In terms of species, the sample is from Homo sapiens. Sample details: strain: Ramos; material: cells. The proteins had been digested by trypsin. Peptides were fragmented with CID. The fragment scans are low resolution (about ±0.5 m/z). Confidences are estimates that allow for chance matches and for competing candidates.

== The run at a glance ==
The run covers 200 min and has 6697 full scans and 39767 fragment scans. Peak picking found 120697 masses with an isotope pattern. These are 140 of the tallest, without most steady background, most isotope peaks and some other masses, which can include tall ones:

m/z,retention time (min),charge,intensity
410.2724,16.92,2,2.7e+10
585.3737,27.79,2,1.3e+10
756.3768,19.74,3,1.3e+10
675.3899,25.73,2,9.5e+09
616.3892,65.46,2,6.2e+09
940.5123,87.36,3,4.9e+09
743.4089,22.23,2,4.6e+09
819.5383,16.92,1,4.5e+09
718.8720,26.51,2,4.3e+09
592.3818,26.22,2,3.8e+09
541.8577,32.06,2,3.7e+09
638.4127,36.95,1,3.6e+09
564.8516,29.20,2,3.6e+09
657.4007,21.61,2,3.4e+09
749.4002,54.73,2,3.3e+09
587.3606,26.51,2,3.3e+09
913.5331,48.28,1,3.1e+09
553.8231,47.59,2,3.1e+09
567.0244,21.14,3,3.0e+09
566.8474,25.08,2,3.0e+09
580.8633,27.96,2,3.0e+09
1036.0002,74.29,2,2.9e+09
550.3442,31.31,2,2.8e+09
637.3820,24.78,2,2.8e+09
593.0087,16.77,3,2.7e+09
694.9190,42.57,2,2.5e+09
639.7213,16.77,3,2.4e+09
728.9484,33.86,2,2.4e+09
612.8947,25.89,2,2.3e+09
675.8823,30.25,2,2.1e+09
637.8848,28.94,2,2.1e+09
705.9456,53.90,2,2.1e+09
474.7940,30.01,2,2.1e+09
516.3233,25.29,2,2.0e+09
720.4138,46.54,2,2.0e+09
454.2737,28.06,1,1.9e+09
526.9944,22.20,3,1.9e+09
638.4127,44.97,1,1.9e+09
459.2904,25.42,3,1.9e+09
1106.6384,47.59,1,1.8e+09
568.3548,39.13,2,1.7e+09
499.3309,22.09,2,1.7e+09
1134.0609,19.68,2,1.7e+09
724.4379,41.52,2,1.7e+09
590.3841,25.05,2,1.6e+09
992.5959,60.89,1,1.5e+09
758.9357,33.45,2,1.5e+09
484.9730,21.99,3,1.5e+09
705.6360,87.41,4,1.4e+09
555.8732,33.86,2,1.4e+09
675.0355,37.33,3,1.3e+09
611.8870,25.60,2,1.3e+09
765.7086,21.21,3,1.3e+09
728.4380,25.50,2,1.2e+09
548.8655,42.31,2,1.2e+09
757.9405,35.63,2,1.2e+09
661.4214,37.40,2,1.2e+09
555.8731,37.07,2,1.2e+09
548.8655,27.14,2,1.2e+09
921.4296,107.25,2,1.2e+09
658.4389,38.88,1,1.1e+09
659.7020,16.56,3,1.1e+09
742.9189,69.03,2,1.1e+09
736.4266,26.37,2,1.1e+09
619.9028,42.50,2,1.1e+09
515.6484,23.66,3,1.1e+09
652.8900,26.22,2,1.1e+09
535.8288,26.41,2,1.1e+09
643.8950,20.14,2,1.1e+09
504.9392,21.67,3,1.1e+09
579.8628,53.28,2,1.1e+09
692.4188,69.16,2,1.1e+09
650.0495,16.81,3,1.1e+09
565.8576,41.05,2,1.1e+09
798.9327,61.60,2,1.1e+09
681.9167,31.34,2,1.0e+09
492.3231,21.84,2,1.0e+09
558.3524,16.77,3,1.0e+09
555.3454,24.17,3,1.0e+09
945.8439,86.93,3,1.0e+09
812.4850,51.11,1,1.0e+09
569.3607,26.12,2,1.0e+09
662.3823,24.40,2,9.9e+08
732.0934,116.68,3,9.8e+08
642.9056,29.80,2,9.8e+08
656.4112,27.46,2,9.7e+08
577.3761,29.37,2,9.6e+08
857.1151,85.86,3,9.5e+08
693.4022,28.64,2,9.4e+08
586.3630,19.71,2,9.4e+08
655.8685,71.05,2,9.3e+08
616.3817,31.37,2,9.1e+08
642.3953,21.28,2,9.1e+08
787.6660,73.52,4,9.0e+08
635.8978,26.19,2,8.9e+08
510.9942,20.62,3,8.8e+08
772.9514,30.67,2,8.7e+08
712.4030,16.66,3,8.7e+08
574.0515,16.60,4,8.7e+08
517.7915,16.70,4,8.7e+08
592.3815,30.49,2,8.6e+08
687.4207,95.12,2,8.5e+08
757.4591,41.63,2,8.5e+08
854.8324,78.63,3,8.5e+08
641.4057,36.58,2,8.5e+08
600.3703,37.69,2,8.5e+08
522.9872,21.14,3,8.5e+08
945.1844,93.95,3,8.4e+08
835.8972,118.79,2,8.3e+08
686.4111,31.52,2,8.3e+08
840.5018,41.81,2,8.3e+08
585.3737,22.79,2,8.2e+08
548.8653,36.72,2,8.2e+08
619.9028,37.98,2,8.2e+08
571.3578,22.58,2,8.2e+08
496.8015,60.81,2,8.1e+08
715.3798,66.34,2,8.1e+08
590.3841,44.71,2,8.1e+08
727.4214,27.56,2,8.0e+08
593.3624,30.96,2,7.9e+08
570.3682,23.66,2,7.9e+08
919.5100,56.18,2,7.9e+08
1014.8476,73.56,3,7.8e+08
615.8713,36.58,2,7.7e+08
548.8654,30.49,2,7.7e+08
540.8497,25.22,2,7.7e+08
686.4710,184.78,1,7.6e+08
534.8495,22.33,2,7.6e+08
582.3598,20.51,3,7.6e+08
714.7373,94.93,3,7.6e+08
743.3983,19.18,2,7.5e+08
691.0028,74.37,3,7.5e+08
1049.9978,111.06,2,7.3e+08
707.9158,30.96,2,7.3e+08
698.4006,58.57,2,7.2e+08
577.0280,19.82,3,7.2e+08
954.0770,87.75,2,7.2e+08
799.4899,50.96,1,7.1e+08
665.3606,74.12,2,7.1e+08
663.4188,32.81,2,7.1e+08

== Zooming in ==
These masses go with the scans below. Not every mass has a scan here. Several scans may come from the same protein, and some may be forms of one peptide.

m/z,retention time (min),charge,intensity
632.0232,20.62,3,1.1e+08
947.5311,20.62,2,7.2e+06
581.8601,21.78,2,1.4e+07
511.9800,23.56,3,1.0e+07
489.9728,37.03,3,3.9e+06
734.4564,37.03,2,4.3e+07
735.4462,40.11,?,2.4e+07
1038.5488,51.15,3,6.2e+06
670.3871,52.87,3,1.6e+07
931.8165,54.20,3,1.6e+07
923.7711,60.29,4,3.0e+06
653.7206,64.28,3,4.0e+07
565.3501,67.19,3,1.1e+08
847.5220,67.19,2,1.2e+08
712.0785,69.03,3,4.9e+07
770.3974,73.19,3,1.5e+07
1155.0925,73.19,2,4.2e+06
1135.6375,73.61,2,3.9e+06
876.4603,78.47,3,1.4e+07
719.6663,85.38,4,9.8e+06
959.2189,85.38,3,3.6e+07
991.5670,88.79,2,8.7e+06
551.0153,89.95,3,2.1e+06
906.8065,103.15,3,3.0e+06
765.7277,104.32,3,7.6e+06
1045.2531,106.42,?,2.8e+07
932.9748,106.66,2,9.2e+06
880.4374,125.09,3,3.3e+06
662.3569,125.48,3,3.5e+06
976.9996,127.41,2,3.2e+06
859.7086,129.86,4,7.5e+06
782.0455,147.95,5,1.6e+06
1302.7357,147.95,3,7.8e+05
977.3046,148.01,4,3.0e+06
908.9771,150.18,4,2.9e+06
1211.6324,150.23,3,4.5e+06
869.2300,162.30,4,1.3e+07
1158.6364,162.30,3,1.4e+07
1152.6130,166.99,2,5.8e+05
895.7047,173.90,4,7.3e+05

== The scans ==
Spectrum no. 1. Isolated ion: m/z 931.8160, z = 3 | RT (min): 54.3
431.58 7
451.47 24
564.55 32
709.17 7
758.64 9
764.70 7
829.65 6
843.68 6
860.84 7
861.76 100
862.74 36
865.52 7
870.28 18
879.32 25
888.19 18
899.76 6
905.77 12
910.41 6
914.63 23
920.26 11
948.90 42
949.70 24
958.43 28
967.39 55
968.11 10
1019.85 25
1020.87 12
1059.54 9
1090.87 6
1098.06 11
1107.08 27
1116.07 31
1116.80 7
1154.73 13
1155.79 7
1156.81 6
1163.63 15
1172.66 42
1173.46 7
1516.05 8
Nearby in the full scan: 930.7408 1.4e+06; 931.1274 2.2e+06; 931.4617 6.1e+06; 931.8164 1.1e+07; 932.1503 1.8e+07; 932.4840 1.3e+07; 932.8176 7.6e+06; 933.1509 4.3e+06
Peak annotations:
451.47	y1
564.55	y2
764.70	y4
861.76	y5
431.58	y5^2
948.90	y6
1019.85	y7
1090.87	y8
1172.66	b12
758.64	b15^2
888.19	b18^2
967.39	b20^2
879.32	b18-H2O^2
914.63	b19-H2O^2
862.74	y5+i
1020.87	y7+i
1173.46	b12+i
Plausible peptides:
- SSSSSSQPEHSAMLVSTAASPSLIK[TMTpro] (confidence 90%)
From: Lamina-associated polypeptide 2, isoform alpha (TMPO, P42166)

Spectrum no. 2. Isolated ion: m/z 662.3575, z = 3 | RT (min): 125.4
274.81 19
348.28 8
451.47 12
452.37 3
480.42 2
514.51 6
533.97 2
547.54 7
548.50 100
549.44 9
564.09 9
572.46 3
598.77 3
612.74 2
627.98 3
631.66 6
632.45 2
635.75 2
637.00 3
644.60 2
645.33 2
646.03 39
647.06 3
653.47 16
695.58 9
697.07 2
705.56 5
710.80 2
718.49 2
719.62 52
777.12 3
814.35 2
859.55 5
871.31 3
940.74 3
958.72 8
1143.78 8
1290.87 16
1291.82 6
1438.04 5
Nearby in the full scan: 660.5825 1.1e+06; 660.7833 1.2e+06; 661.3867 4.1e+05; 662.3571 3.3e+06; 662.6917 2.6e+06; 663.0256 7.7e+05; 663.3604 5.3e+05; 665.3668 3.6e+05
Peak annotations:
451.47	y1
548.50	y2
274.81	y2^2
695.58	y3
514.51	y6^2
564.09	y7^2
631.66	b6
859.55	b8
958.72	b9
1143.78	b11
572.46	b11^2
1290.87	b12
646.03	b12^2
1438.04	b13
719.62	b13^2
940.74	b9-H2O
637.00	b12-H2O^2
710.80	b13-H2O^2
452.37	y1+i
549.44	y2+i
1291.82	b12+i
Plausible peptides:
- ITSEAEDLVANFFPK[TMTpro] (confidence 99%)
From: Proteasome activator complex subunit 3 (PSME3, P61289)

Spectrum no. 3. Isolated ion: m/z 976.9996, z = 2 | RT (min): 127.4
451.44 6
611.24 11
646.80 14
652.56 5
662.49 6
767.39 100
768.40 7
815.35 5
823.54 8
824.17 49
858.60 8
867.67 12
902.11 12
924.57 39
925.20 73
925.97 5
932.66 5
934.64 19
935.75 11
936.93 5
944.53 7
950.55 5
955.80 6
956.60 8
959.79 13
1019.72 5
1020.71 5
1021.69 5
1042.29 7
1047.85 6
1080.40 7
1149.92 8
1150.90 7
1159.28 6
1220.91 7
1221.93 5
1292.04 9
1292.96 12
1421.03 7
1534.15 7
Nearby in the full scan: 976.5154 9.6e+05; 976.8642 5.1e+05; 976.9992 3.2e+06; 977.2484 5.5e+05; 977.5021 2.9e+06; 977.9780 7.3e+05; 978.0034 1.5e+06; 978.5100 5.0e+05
Peak annotations:
662.49	y6
932.66	y9
1019.72	y10
934.64	b6
1149.92	b8
1220.91	b9
1292.04	b10
935.75	b6+i
1150.90	b8+i
1221.93	b9+i
Plausible peptides:
- [TMTpro]-AMQADISQAAQILSSD (confidence 65%)
From: Lamina-associated polypeptide 2, isoform alpha (TMPO, P42166), if the peptide is right

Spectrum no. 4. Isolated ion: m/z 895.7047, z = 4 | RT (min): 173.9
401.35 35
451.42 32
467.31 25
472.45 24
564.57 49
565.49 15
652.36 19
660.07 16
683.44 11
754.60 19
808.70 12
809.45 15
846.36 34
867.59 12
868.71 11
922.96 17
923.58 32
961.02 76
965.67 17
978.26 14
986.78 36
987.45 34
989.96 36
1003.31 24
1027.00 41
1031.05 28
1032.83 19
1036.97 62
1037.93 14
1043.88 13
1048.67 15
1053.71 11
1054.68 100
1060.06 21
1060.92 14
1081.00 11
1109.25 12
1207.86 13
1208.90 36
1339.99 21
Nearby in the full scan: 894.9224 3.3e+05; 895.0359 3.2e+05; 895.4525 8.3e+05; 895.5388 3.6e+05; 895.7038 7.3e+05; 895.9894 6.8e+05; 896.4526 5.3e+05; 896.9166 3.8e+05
Peak annotations:
401.35	y3
472.45	y4
1081.00	y19^2
1339.99	y24^2
451.42	b6^2
660.07	b10^2
1003.31	b17^2
Plausible peptides:
- [TMTpro]-VEAIIASMQATGAEEAQLQEIEEM[Oxidation]ITAPER with an M+1 precursor (confidence 50%)
- [TMTpro]-VEAIIASM[Oxidation]QATGAEEAQLQEIEEMITAPER with an M+1 precursor (confidence 10%)
Localization is not certain.
From: DNA-directed RNA polymerase III subunit RPC3 (POLR3C, Q9BUI4), if the peptide is right

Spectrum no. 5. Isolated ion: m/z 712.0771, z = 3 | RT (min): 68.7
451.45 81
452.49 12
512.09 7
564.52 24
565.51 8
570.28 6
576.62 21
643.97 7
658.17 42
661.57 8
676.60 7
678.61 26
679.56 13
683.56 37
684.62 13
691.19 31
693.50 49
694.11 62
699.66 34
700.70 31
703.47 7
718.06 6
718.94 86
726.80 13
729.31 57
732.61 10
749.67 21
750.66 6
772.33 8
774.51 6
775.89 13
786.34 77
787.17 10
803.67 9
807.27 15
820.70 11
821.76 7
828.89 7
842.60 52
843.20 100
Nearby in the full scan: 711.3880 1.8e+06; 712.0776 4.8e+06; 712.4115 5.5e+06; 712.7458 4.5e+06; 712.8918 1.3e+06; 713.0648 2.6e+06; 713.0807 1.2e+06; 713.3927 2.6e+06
Peak annotations:
451.45	y1
564.52	y2
678.61	y3
749.67	y4
820.70	y5
726.80	y10^2
683.56	b3
512.09	b6^2
576.62	b7^2
658.17	b8^2
693.50	b9^2
729.31	b10^2
786.34	b11^2
842.60	b12^2
661.57	y3-NH3
732.61	y4-NH3
803.67	y5-NH3
452.49	y1+i
565.51	y2+i
679.56	y3+i
684.62	b3+i
750.66	y4+i
821.76	y5+i
Plausible peptides:
- [TMTpro]-QHIPLEEYAANLK[TMTpro] (confidence 99%)
From: Isoamyl acetate-hydrolyzing esterase 1 homolog (IAH1, Q2TAA2)

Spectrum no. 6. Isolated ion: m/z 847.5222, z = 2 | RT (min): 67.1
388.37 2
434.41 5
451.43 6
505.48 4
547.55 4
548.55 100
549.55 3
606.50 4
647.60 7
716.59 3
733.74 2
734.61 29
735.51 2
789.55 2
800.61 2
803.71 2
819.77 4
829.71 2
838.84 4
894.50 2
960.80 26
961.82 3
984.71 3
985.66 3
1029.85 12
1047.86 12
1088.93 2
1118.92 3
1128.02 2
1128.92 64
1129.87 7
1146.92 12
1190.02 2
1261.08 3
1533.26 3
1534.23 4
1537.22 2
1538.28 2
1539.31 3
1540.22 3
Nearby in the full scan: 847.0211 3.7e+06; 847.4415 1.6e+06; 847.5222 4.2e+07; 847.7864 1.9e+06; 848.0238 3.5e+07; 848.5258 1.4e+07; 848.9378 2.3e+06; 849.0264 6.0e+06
Peak annotations:
451.43	y1
548.55	y2
647.60	y3
960.80	y6
1088.93	y7
1190.02	y8
1261.08	y9
434.41	b1
505.48	b2
606.50	b3
1047.86	b7
1146.92	b8
1029.85	b7-H2O
1128.92	b8-H2O
1118.92	a8
734.61	b4 or y4
838.84	p-H2O^2
549.55	y2+i
961.82	y6+i
Plausible peptides:
- [TMTpro]-EATQILSVPK[TMTpro] (confidence 99%)
From: Lamina-associated polypeptide 2, isoform alpha (TMPO, P42166)

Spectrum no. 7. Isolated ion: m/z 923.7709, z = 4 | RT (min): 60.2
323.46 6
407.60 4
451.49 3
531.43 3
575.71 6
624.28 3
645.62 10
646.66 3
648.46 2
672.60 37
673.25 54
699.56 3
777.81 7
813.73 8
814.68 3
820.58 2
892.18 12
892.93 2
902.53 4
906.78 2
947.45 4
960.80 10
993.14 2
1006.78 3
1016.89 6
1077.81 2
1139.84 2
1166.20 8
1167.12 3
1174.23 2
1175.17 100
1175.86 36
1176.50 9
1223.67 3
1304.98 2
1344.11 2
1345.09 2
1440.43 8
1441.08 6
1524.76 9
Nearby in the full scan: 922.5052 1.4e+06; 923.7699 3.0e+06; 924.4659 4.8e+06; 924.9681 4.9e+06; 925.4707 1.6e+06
Peak annotations:
451.49	y1
645.62	y3
323.46	y3^2
813.73	y5
407.60	y5^2
672.60	y11^2
531.43	y2-NH3
646.66	y3+i
814.68	y5+i
Plausible peptides:
- [TMTpro]-EEGK[TMTpro]GPVAVTGASTPEGTAPPPPAAPAPPK[TMTpro] with an M+1 precursor (confidence 60%)
From: Nonsense-mediated mRNA decay factor SMG9 (SMG9, Q9H0W8), if the peptide is right

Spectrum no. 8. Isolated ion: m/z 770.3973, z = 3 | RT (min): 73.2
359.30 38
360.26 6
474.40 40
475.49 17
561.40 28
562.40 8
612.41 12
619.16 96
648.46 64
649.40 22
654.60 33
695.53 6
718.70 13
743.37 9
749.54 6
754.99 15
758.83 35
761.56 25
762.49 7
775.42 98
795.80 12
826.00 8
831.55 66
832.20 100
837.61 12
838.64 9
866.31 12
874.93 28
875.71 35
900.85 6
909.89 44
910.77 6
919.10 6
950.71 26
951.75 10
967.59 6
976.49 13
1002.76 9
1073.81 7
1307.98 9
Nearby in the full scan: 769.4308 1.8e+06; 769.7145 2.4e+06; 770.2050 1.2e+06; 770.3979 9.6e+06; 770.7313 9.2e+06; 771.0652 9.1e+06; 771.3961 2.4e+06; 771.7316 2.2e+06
Peak annotations:
359.30	y3
474.40	y4
561.40	y5
648.46	y6
761.56	y7
1002.76	y9
1073.81	y10
837.61	b5
950.71	b6
619.16	b9^2
654.60	b10^2
718.70	b11^2
831.55	b13^2
874.93	b14^2
976.49	b16^2
866.31	b14-H2O^2
909.89	b15-H2O^2
360.26	y3+i
475.49	y4+i
562.40	y5+i
649.40	y6+i
762.49	y7+i
951.75	b6+i
Plausible peptides:
- [TMTpro]-AM[Oxidation]QADISQAAQILSSDPSR (confidence 99%)
From: Lamina-associated polypeptide 2, isoform alpha (TMPO, P42166)

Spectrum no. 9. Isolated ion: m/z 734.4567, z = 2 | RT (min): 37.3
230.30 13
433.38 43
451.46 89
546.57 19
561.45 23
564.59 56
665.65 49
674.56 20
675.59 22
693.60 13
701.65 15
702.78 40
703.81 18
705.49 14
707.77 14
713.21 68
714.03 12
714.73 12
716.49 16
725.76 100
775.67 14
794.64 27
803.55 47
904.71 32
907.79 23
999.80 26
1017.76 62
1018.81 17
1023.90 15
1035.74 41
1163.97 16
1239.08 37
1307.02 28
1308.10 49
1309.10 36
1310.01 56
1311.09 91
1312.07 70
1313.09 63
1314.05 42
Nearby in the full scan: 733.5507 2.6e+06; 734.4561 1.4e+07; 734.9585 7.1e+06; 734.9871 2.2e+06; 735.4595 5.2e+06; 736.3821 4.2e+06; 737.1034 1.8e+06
Peak annotations:
451.46	y1
564.59	y2
665.65	y3
794.64	y4
907.79	y5
1035.74	y6
433.38	b1
561.45	b2
674.56	b3
803.55	b4
904.71	b5
1017.76	b6
546.57	y2-H2O
999.80	b6-H2O
725.76	p-H2O^2
1018.81	b6+i
Plausible peptides:
- [TMTpro]-QQLETLK[TMTpro] (confidence 95%)
From: DNA-directed RNA polymerase III subunit RPC3 (POLR3C, Q9BUI4)

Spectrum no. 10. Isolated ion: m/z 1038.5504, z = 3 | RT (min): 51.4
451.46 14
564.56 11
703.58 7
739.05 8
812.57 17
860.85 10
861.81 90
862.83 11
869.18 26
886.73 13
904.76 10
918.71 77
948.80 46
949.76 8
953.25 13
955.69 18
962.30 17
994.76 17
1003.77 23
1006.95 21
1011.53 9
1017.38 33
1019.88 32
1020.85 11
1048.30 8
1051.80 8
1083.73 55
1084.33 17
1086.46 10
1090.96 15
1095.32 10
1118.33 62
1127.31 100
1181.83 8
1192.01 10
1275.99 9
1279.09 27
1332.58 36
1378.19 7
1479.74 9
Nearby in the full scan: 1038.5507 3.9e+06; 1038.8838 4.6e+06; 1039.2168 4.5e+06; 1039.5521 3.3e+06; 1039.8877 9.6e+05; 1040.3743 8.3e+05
Relative to scan 1, the neutral mass is about 320.20 Da heavier. The peaks in common include scan 1's y2, y5, y6, y7 and y8. Shifted by that mass, divided by the ion's charge: that scan's b15^2 to 918.71, b18^2 to 1048.30, b20^2 to 1127.31.
Peak annotations:
564.56	y2
861.81	y5
948.80	y6
1019.88	y7
1090.96	y8
1192.01	y9
1279.09	y10
1378.19	y11
955.69	b7
1181.83	b9
703.58	b11^2
739.05	b12^2
812.57	b13^2
869.18	b14^2
918.71	b15^2
962.30	b16^2
1048.30	b18^2
1083.73	b19^2
1127.31	b20^2
1275.99	b23^2
1332.58	b24^2
953.25	b16-H2O^2
1003.77	b17-H2O^2
1118.33	b20-H2O^2
451.46	y1 or a2
862.83	y5+i
949.76	y6+i
1020.85	y7+i
Plausible peptides:
- [TMTpro]-SSSSSSQPEHSAM[Oxidation]LVSTAASPSLIK[TMTpro] (confidence 99%)
From: Lamina-associated polypeptide 2, isoform alpha (TMPO, P42166)

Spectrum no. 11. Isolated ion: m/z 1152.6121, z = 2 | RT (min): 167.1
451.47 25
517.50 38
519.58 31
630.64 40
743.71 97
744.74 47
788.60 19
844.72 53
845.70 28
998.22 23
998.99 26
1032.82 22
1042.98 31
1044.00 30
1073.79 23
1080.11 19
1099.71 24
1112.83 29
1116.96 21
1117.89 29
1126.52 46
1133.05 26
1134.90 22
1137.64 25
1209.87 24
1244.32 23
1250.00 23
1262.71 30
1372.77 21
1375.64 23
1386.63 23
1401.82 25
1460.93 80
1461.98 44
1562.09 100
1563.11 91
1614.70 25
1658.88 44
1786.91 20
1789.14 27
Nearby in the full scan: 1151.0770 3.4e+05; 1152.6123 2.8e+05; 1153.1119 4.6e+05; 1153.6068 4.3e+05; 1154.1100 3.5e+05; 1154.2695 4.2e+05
Peak annotations:
1262.71	y10
1460.93	y12
1562.09	y13
517.50	b2
630.64	b3
743.71	b4
844.72	b5
1042.98	b7
744.74	b4+i
845.70	b5+i
1461.98	y12+i
1563.11	y13+i
Plausible peptides:
- [TMTpro]-VILITPTPLC[Carbamidomethyl]ETAWEEQ (confidence 30%)
From: Isoamyl acetate-hydrolyzing esterase 1 homolog (IAH1, Q2TAA2), if the peptide is right

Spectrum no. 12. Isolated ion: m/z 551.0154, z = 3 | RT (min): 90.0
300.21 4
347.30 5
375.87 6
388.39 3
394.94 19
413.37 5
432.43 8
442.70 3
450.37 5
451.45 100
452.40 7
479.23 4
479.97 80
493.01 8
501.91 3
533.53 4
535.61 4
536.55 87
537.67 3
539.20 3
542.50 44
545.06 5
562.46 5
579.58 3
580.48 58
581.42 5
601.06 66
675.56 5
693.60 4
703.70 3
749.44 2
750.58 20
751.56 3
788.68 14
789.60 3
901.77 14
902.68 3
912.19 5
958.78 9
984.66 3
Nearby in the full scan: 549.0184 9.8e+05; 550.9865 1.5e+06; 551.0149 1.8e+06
Peak annotations:
451.45	y1
580.48	y2
693.60	y3
750.58	y4
375.87	y4^2
432.43	y5^2
788.68	b4
394.94	b4^2
901.77	b5
479.97	b6^2
536.55	b7^2
601.06	b8^2
958.78	b6 or y6-H2O
452.40	y1+i
581.42	y2+i
751.56	y4+i
789.60	b4+i
902.68	b5+i
Plausible peptides:
- [TMTpro]-EQILIGLEK[TMTpro] (confidence 99%)
From: Terminal uridylyltransferase 4 (TUT4, Q5TAX3)

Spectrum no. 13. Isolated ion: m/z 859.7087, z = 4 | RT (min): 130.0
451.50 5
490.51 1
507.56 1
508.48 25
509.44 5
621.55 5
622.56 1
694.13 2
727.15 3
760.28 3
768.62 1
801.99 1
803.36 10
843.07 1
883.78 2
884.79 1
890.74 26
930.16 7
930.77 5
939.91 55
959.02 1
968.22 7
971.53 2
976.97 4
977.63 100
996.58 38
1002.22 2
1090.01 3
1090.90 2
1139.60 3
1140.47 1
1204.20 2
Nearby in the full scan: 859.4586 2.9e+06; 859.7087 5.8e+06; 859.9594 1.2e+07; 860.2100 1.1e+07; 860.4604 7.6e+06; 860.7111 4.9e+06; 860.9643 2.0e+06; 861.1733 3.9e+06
Peak annotations:
451.50	y1
508.48	y2
621.55	y3
883.78	y5
1090.01	b16^2
727.15	b16^3
509.44	y2+i
622.56	y3+i
884.79	y5+i
Plausible peptides:
- [TMTpro]-VEHINLHPELDGQEYVVEFDFLGK[TMTpro] (confidence 90%)
From: DNA topoisomerase 1 (TOP1, P11387)

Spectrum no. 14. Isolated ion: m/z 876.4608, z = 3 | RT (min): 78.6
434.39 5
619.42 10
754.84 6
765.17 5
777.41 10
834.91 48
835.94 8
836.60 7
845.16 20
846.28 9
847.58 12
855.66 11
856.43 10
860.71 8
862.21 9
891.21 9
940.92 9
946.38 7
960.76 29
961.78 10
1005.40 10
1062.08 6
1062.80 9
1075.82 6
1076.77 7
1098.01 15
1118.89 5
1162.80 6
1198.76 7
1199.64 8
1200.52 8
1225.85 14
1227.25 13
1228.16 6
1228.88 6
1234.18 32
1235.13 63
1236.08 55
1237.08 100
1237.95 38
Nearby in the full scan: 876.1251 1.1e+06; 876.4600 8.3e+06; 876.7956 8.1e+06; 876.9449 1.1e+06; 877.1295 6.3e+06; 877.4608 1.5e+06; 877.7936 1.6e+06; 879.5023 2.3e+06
Peak annotations:
619.42	y5
847.58	y7
960.76	y8
1075.82	y9
754.84	y10^2
946.38	y13^2
1098.01	y16^2
434.39	b1
777.41	b8^2
834.91	b9^2
891.21	b10^2
940.92	b11^2
1005.40	b12^2
1062.08	b13^2
1118.89	b14^2
1198.76	b15^2
1227.25	b16^2
961.78	y8+i
Plausible peptides:
- [TMTpro]-ETTTGYYK[TMTpro]DIVENIC[Carbamidomethyl]GR (confidence 99%)
From: Lamina-associated polypeptide 2, isoform alpha (TMPO, P42166)

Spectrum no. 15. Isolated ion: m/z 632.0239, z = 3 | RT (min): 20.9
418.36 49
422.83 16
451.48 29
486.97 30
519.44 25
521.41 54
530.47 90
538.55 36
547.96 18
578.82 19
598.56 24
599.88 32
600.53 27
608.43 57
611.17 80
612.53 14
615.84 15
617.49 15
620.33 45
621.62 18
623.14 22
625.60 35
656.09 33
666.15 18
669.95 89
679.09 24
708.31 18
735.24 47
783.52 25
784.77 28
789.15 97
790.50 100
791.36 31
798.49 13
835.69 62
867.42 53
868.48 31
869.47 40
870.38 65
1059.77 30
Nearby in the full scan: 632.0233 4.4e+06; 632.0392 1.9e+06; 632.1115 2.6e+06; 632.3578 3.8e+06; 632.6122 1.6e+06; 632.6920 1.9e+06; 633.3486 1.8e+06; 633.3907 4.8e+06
Peak annotations:
451.48	y1
538.55	y2
625.60	y3
835.69	y5
422.83	b5^2
486.97	b6^2
1059.77	b7
530.47	b7^2
578.82	b8^2
679.09	b10^2
Plausible peptides:
- [TMTpro]-SHISDQSPLSSK[TMTpro] (confidence 99%)
From: Lamina-associated polypeptide 2, isoform alpha (TMPO, P42166)

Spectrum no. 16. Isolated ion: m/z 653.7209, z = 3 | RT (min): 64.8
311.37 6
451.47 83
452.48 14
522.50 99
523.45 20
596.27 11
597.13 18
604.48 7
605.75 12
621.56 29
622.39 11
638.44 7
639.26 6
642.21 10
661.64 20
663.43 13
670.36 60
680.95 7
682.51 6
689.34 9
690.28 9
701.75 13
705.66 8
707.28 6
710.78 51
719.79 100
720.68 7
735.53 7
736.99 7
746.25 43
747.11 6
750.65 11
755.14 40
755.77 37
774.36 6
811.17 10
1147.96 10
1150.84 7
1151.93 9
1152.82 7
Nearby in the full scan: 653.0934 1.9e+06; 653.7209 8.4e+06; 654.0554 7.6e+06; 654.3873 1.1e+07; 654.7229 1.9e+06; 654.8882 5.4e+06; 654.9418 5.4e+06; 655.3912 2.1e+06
Peak annotations:
451.47	y1
522.50	y2
621.56	y3
311.37	y3^2
750.65	y4
605.75	b12^2
670.36	b13^2
719.79	b14^2
755.14	b15^2
604.48	y3-NH3
710.78	b14-H2O^2
746.25	b15-H2O^2
452.48	y1+i
523.45	y2+i
622.39	y3+i
Plausible peptides:
- TVVSHSLTTLGLEVAK[TMTpro] (confidence 50%)
From: Lamina-associated polypeptide 2, isoform alpha (TMPO, P42166), if the peptide is right

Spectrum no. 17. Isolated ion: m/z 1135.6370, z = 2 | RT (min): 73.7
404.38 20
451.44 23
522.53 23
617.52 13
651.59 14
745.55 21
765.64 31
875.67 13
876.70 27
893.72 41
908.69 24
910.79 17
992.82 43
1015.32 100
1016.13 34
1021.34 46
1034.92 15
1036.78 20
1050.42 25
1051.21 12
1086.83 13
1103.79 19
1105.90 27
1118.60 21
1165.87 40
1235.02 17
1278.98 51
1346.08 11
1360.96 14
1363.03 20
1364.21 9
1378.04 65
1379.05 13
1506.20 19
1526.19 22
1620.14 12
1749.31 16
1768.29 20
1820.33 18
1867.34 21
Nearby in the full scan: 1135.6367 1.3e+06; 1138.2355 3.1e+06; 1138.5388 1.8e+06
Peak annotations:
451.44	y1
522.53	y2
651.59	y3
765.64	y4
893.72	y5
992.82	y6
1105.90	y7
1235.02	y8
1363.03	y9
1526.19	y10
1768.29	y12
1867.34	y13
404.38	b1
617.52	b3
745.55	b4
908.69	b5
1036.78	b6
1165.87	b7
1278.98	b8
1378.04	b9
1506.20	b10
1620.14	b11
1749.31	b12
1820.33	b13
876.70	y5-NH3
1346.08	y9-NH3
1360.96	b9-NH3
875.67	y5-H2O or y12-H2O^2
1364.21	y9+i
1379.05	b9+i
Plausible peptides:
- [TMTpro]-VVNQYQELVQNEAK[TMTpro] (confidence 99%)
From: Transcription factor SPT20 homolog (SUPT20H, Q8NEM7)

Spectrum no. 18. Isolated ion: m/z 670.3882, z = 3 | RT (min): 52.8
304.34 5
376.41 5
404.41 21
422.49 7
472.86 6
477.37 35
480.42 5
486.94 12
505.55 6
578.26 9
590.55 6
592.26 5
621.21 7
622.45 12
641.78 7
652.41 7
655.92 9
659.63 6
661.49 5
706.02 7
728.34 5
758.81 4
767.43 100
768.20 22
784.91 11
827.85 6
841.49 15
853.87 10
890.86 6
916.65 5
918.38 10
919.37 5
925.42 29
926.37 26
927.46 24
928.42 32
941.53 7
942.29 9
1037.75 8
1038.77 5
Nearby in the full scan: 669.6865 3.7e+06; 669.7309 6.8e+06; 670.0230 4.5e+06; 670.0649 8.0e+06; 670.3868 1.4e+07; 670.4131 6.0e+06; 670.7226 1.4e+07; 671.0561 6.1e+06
Peak annotations:
728.34	y7
1037.75	y10
767.43	y14^2
477.37	b2
590.55	b3
422.49	b5^2
486.94	b6^2
592.26	b8^2
641.78	b9^2
784.91	b12^2
918.38	b15^2
1038.77	y10+i
Plausible peptides:
- [TMTpro]-GDLPREPLVATNLPGR (confidence 98%)
From: Lamina-associated polypeptide 2, isoform alpha (TMPO, P42166)

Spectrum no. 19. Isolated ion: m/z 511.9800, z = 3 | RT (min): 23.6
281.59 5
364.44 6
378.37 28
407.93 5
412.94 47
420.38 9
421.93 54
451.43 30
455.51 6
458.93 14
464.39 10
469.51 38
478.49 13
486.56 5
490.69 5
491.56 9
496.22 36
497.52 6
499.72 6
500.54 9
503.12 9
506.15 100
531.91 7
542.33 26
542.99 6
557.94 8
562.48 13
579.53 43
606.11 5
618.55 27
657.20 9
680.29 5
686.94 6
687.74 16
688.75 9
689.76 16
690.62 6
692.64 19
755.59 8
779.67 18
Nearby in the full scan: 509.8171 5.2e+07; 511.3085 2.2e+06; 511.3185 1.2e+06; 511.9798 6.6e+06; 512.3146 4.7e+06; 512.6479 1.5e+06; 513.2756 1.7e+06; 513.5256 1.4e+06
Peak annotations:
451.43	y1
579.53	y2
692.64	y3
779.67	y4
458.93	y5^2
557.94	y7^2
420.38	b1
618.55	b3
755.59	b4
378.37	b4^2
421.93	b5^2
478.49	b6^2
542.33	b7^2
562.48	y2-NH3
412.94	b5-H2O^2
469.51	b6-H2O^2
506.15	p-H2O^3
Plausible peptides:
- [TMTpro]-DVVHSIQK[TMTpro] (confidence 99%)
From: FYVE, RhoGEF and PH domain-containing protein 3 (FGD3, Q5JSP0)

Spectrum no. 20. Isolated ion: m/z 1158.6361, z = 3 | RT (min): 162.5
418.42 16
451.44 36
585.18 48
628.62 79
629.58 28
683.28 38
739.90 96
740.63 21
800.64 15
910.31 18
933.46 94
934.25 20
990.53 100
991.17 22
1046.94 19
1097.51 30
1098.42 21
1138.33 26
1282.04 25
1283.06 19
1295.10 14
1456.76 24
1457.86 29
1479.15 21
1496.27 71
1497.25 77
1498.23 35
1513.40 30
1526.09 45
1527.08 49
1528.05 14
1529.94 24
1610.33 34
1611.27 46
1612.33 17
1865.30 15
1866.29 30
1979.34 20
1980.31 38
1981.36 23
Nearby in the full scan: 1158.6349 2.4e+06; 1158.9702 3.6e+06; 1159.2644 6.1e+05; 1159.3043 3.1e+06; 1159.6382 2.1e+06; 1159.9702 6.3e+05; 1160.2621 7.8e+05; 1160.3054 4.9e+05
Peak annotations:
451.44	y1
800.64	y4
1526.09	y11
1865.30	y14
933.46	y14^2
1979.34	y15
1046.94	y16^2
1097.51	y17^2
418.42	b1
628.62	b3
585.18	b8^2
1282.04	b9
1496.27	b11
1610.33	b12
1479.15	b11-NH3
629.58	b3+i
1283.06	b9+i
1497.25	b11+i
1527.08	y11+i
Plausible peptides:
- [TMTpro]-LPIPESQVITINPELPVEEAAEDYAK[TMTpro] (confidence 90%)
From: 6-phosphogluconolactonase (PGLS, O95336)

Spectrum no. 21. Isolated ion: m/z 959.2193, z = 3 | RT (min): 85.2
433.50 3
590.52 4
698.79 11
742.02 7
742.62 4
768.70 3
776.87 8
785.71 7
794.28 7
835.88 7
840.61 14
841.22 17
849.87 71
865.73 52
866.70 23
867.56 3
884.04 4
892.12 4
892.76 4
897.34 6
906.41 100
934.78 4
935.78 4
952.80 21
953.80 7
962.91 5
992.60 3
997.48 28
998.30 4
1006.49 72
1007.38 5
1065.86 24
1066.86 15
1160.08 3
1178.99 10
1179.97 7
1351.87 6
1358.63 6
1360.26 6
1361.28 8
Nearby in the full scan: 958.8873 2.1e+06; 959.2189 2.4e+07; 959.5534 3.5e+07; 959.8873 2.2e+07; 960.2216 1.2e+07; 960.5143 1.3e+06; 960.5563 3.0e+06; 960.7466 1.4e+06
Peak annotations:
768.70	y7
865.73	y8
433.50	y8^2
952.80	y9
1065.86	y10
1178.99	y11
1179.97	b5
698.79	b7^2
785.71	b9^2
849.87	b10^2
906.41	b11^2
962.91	b12^2
1006.49	b13^2
1160.08	b16^2
934.78	y9-H2O
776.87	b9-H2O^2
897.34	b11-H2O^2
997.48	b13-H2O^2
840.61	b10-H2O^2 or y16-NH3^2
866.70	y8+i
953.80	y9+i
1066.86	y10+i
Plausible peptides:
- [TMTpro]-K[TMTpro]ALEESESSQLISPPLAQAIR (confidence 99%)
From: Lamina-associated polypeptide 2, isoform alpha (TMPO, P42166)

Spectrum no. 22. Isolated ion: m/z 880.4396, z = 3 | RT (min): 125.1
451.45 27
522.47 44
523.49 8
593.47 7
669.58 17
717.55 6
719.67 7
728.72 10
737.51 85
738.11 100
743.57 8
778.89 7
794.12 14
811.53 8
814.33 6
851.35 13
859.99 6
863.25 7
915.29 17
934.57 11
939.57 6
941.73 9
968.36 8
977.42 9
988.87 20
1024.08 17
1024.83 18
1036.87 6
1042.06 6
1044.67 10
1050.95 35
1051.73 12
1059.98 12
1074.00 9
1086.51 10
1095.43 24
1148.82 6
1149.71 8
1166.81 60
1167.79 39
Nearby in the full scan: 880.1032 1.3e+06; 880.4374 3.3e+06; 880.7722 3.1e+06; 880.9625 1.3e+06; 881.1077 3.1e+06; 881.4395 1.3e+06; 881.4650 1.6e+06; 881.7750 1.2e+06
Peak annotations:
451.45	y1
522.47	y2
669.58	y3
737.51	y11^2
794.12	y12^2
851.35	y13^2
915.29	y14^2
988.87	y15^2
1024.08	y16^2
1074.00	y17^2
593.47	b6
811.53	b8
939.57	b9
1166.81	b11
1095.43	b21^2
728.72	y11-H2O^2
1149.71	b11-NH3
1050.95	b20-H2O^2
523.49	y2+i
1167.79	b11+i
Plausible peptides:
- DSGSFVAFQNIPGSELM[Oxidation]SSFAK[TMTpro] (confidence 65%)
- DSGSFVAFQNIP[Oxidation]GSELMSSFAK[TMTpro] (confidence 25%)
Localization is not certain.
From: Lamina-associated polypeptide 2, isoform alpha (TMPO, P42166)

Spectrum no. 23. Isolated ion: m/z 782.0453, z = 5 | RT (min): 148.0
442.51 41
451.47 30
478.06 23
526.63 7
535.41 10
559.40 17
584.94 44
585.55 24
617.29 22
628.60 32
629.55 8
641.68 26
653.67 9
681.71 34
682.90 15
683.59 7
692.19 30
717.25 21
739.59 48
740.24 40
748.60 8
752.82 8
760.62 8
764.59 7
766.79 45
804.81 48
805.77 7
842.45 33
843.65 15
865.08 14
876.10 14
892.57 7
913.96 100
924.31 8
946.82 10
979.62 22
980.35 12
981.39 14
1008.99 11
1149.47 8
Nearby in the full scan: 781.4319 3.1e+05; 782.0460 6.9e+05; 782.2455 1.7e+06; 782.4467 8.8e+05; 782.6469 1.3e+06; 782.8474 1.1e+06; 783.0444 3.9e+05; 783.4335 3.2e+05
Relative to scan 20, this peptide measures about 432.30 Da heavier. Shared peaks include that scan's b3 and y1. Moved by the same mass, divided by the ion's charge: scan 20's y14^2 to 1149.47 (y15^2 here).
Peak annotations:
451.47	y1
442.51	y2^2
478.06	y3^2
559.40	y4^2
681.71	y6^2
717.25	y7^2
979.62	y12^2
1149.47	y15^2
766.79	y15^3
804.81	y16^3
842.45	y17^3
876.10	y18^3
913.96	y19^3
946.82	y20^3
628.60	b3
535.41	b7^2
748.60	b11^2
629.55	b3+i
Plausible peptides:
- [TMTpro]-LPIPESQVITINPELPVEEAAEDYAK[TMTpro]K[TMTpro] (confidence 99%)
From: 6-phosphogluconolactonase (PGLS, O95336)

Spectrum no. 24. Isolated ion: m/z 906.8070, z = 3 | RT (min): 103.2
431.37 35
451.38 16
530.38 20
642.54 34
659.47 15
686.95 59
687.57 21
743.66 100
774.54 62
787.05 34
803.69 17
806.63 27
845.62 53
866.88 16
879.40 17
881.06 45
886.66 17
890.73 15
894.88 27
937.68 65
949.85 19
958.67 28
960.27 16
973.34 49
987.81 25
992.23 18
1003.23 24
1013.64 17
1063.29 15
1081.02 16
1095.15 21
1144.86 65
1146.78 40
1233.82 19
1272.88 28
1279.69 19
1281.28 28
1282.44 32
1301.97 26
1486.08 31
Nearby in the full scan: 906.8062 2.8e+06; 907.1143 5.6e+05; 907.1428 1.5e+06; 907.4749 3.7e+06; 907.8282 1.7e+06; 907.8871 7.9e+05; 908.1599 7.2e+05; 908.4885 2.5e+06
Peak annotations:
431.37	y3
530.38	y4
659.47	y5
774.54	y6
845.62	y7
958.67	y8
1146.78	y10
1233.82	y11
1301.97	b11
686.95	b12^2
1486.08	b13
743.66	b13^2
787.05	b14^2
881.06	b16^2
937.68	b17^2
973.34	b18^2
1095.15	b20^2
1144.86	b21^2
1272.88	b23^2
806.63	b15-H2O^2
Plausible peptides:
- [TMTpro]-NAPSPAATSSIAISGMIADEVQQR (confidence 90%)
From: L-2-hydroxyglutarate dehydrogenase, mitochondrial (L2HGDH, Q9H9P8)

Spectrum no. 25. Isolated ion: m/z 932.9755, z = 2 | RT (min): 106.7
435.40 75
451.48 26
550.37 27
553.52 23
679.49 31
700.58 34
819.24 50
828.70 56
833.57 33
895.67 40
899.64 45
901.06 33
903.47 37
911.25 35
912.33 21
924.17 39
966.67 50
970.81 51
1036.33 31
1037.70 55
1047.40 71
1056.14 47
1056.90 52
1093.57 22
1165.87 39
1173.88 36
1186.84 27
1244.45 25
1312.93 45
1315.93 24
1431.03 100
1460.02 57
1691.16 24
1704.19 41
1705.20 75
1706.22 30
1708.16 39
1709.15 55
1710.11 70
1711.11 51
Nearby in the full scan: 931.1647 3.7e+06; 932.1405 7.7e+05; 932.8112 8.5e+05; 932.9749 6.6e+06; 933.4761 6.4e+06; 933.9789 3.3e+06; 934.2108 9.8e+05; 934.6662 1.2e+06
Peak annotations:
435.40	y3
550.37	y4
679.49	y5
895.67	y7
966.67	y8
1037.70	y9
1165.87	y10
1312.93	y11
1460.02	y12
553.52	b2
700.58	b3
828.70	b4
899.64	b5
970.81	b6
1186.84	b8
1315.93	b9
1431.03	b10
1691.16	b12
924.17	p-H2O^2
Plausible peptides:
- [TMTpro]-TFFQAASEEDIFR (confidence 99%)
From: DNA-directed DNA/RNA polymerase mu (POLM, Q9NP87)

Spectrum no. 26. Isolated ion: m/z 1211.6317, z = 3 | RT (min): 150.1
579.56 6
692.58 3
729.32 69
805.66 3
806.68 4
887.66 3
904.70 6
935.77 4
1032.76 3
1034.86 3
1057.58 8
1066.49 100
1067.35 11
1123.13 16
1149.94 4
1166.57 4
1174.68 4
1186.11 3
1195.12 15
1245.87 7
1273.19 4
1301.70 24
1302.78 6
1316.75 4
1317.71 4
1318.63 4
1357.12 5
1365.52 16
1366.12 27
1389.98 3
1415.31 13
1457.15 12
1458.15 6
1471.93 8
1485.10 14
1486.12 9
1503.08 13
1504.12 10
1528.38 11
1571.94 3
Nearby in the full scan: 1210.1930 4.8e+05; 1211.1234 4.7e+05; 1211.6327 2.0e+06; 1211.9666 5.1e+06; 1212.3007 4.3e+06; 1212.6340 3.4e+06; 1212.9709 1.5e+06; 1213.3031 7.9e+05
Peak annotations:
806.68	y4
935.77	y5
1034.86	y6
1149.94	y7
1457.15	y10
729.32	y10^2
1066.49	y17^2
1166.57	y19^2
1365.52	y24^2
805.66	b7
904.70	b8
1032.76	b9
1245.87	b12
1389.98	b14
1503.08	b15
887.66	b8-NH3
1485.10	b15-H2O
1458.15	y10+i
1486.12	b15-H2O+i
1504.12	b15+i
Plausible peptides:
- DYVNSLLVQGGVGSLPGTSNSMPPLDVENIQK[TMTpro] (confidence 90%)
From: Lamina-associated polypeptide 2, isoform alpha (TMPO, P42166)

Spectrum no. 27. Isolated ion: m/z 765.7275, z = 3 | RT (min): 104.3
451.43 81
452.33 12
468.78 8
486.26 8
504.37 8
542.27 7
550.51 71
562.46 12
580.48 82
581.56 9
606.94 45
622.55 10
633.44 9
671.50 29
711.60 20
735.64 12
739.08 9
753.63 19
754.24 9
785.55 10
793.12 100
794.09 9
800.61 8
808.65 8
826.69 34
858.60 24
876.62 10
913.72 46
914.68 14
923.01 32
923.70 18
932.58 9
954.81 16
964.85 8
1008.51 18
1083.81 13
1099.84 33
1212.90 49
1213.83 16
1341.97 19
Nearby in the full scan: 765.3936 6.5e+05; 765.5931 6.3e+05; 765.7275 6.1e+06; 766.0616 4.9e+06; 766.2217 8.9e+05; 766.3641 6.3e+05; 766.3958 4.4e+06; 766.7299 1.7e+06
Peak annotations:
451.43	y1
580.48	y2
711.60	y3
826.69	y4
954.81	y5
1083.81	y6
622.55	b3
785.55	b4
913.72	b5
1099.84	b6
550.51	b6^2
1212.90	b7
606.94	b7^2
1341.97	b8
671.50	b8^2
735.64	b9^2
793.12	b10^2
858.60	b11^2
923.01	b12^2
808.65	y4-H2O
452.33	y1+i
581.56	y2+i
914.68	b5+i
1213.83	b7+i
Plausible peptides:
- [TMTpro]-GLM[Oxidation]YQWIEQDMEK[TMTpro] (confidence 99%)
From: 5'-nucleotidase domain-containing protein 2 (NT5DC2, Q9H857)

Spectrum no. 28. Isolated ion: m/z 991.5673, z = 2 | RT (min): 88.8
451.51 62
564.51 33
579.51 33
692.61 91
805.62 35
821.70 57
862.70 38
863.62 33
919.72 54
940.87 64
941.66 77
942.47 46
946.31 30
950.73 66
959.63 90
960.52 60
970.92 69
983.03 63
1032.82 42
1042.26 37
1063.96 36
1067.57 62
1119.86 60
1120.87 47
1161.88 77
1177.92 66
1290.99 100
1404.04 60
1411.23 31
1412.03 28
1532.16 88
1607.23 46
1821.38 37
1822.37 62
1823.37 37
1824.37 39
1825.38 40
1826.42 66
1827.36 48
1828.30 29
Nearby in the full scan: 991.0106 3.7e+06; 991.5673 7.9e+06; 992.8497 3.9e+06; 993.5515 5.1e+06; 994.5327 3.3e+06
Peak annotations:
451.51	y1
579.51	y2
821.70	y4
950.73	y5
1063.96	y6
1177.92	y7
1290.99	y8
1607.23	y11
564.51	b3
805.62	b5
919.72	b6
1032.82	b7
1161.88	b8
1404.04	b10
1532.16	b11
692.61	b4 or y3
983.03	p-H2O^2
Plausible peptides:
- [TMTpro]-AGMQLNLEELQK[TMTpro] (confidence 99%)
From: Golgin subfamily A member 2 (GOLGA2, Q08379)

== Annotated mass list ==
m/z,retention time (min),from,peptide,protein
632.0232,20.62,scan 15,[TMTpro]-SHISDQSPLSSK[TMTpro],TMPO
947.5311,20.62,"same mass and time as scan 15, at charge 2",[TMTpro]-SHISDQSPLSSK[TMTpro],TMPO
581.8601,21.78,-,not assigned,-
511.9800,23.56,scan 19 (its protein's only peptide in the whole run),[TMTpro]-DVVHSIQK[TMTpro],FGD3 (rests on one peptide)
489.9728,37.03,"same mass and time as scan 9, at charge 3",[TMTpro]-QQLETLK[TMTpro],POLR3C
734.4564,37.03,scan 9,[TMTpro]-QQLETLK[TMTpro],POLR3C
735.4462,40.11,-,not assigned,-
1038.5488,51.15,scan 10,[TMTpro]-SSSSSSQPEHSAM[Oxidation]LVSTAASPSLIK[TMTpro],TMPO
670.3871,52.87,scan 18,[TMTpro]-GDLPREPLVATNLPGR,TMPO
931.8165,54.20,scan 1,SSSSSSQPEHSAMLVSTAASPSLIK[TMTpro],TMPO
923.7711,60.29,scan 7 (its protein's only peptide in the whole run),[TMTpro]-EEGK[TMTpro]GPVAVTGASTPEGTAPPPPAAPAPPK[TMTpro] with an M+1 precursor (uncertain),"SMG9, if the peptide is right (rests on one peptide)"
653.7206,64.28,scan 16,TVVSHSLTTLGLEVAK[TMTpro] (uncertain),"TMPO, if the peptide is right"
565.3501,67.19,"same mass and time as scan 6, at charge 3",[TMTpro]-EATQILSVPK[TMTpro],TMPO
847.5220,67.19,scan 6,[TMTpro]-EATQILSVPK[TMTpro],TMPO
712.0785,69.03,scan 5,[TMTpro]-QHIPLEEYAANLK[TMTpro],IAH1
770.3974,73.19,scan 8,[TMTpro]-AM[Oxidation]QADISQAAQILSSDPSR,TMPO
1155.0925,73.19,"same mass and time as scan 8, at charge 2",[TMTpro]-AM[Oxidation]QADISQAAQILSSDPSR,TMPO
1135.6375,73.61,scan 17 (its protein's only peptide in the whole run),[TMTpro]-VVNQYQELVQNEAK[TMTpro],SUPT20H (rests on one peptide)
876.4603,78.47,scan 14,[TMTpro]-ETTTGYYK[TMTpro]DIVENIC[Carbamidomethyl]GR,TMPO
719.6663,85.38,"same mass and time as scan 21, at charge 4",[TMTpro]-K[TMTpro]ALEESESSQLISPPLAQAIR,TMPO
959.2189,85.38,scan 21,[TMTpro]-K[TMTpro]ALEESESSQLISPPLAQAIR,TMPO
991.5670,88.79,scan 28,[TMTpro]-AGMQLNLEELQK[TMTpro],GOLGA2
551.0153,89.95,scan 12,[TMTpro]-EQILIGLEK[TMTpro],TUT4
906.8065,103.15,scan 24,[TMTpro]-NAPSPAATSSIAISGMIADEVQQR,L2HGDH
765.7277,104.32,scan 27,[TMTpro]-GLM[Oxidation]YQWIEQDMEK[TMTpro],NT5DC2
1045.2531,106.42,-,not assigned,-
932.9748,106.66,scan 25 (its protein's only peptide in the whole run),[TMTpro]-TFFQAASEEDIFR,POLM (rests on one peptide)
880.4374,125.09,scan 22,DSGSFVAFQNIPGSELM[Oxidation]SSFAK[TMTpro] (site uncertain),TMPO
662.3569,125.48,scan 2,ITSEAEDLVANFFPK[TMTpro],PSME3
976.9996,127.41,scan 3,[TMTpro]-AMQADISQAAQILSSD (uncertain),"TMPO, if the peptide is right"
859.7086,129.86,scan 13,[TMTpro]-VEHINLHPELDGQEYVVEFDFLGK[TMTpro],TOP1
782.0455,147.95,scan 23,[TMTpro]-LPIPESQVITINPELPVEEAAEDYAK[TMTpro]K[TMTpro],PGLS
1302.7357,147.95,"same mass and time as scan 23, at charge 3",[TMTpro]-LPIPESQVITINPELPVEEAAEDYAK[TMTpro]K[TMTpro],PGLS
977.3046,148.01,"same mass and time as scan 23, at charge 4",[TMTpro]-LPIPESQVITINPELPVEEAAEDYAK[TMTpro]K[TMTpro],PGLS
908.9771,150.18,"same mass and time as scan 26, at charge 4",DYVNSLLVQGGVGSLPGTSNSMPPLDVENIQK[TMTpro],TMPO
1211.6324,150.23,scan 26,DYVNSLLVQGGVGSLPGTSNSMPPLDVENIQK[TMTpro],TMPO
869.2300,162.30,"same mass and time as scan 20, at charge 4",[TMTpro]-LPIPESQVITINPELPVEEAAEDYAK[TMTpro],PGLS
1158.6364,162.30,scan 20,[TMTpro]-LPIPESQVITINPELPVEEAAEDYAK[TMTpro],PGLS
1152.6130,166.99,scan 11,[TMTpro]-VILITPTPLC[Carbamidomethyl]ETAWEEQ (only a guess),"IAH1, if the peptide is right"
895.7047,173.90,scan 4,[TMTpro]-VEAIIASMQATGAEEAQLQEIEEM[Oxidation]ITAPER with an M+1 precursor (uncertain),"POLR3C, if the peptide is right"

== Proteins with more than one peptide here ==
- Scans 1, 6, 8, 10, 14, 15, 18, 21, 22 and 26: 9 peptides of Lamina-associated polypeptide 2, isoform alpha (TMPO, P42166). These scans cover residues 249-264, 291-332, 345-356, 358-410, 441-462, 526-535 and 592-610 of its 694 residues. Scans 3 and 16 may belong here too.
- Scans 20 and 23: 2 peptides of 6-phosphogluconolactonase (PGLS, O95336). These scans cover residues 103-129 of its 258 residues.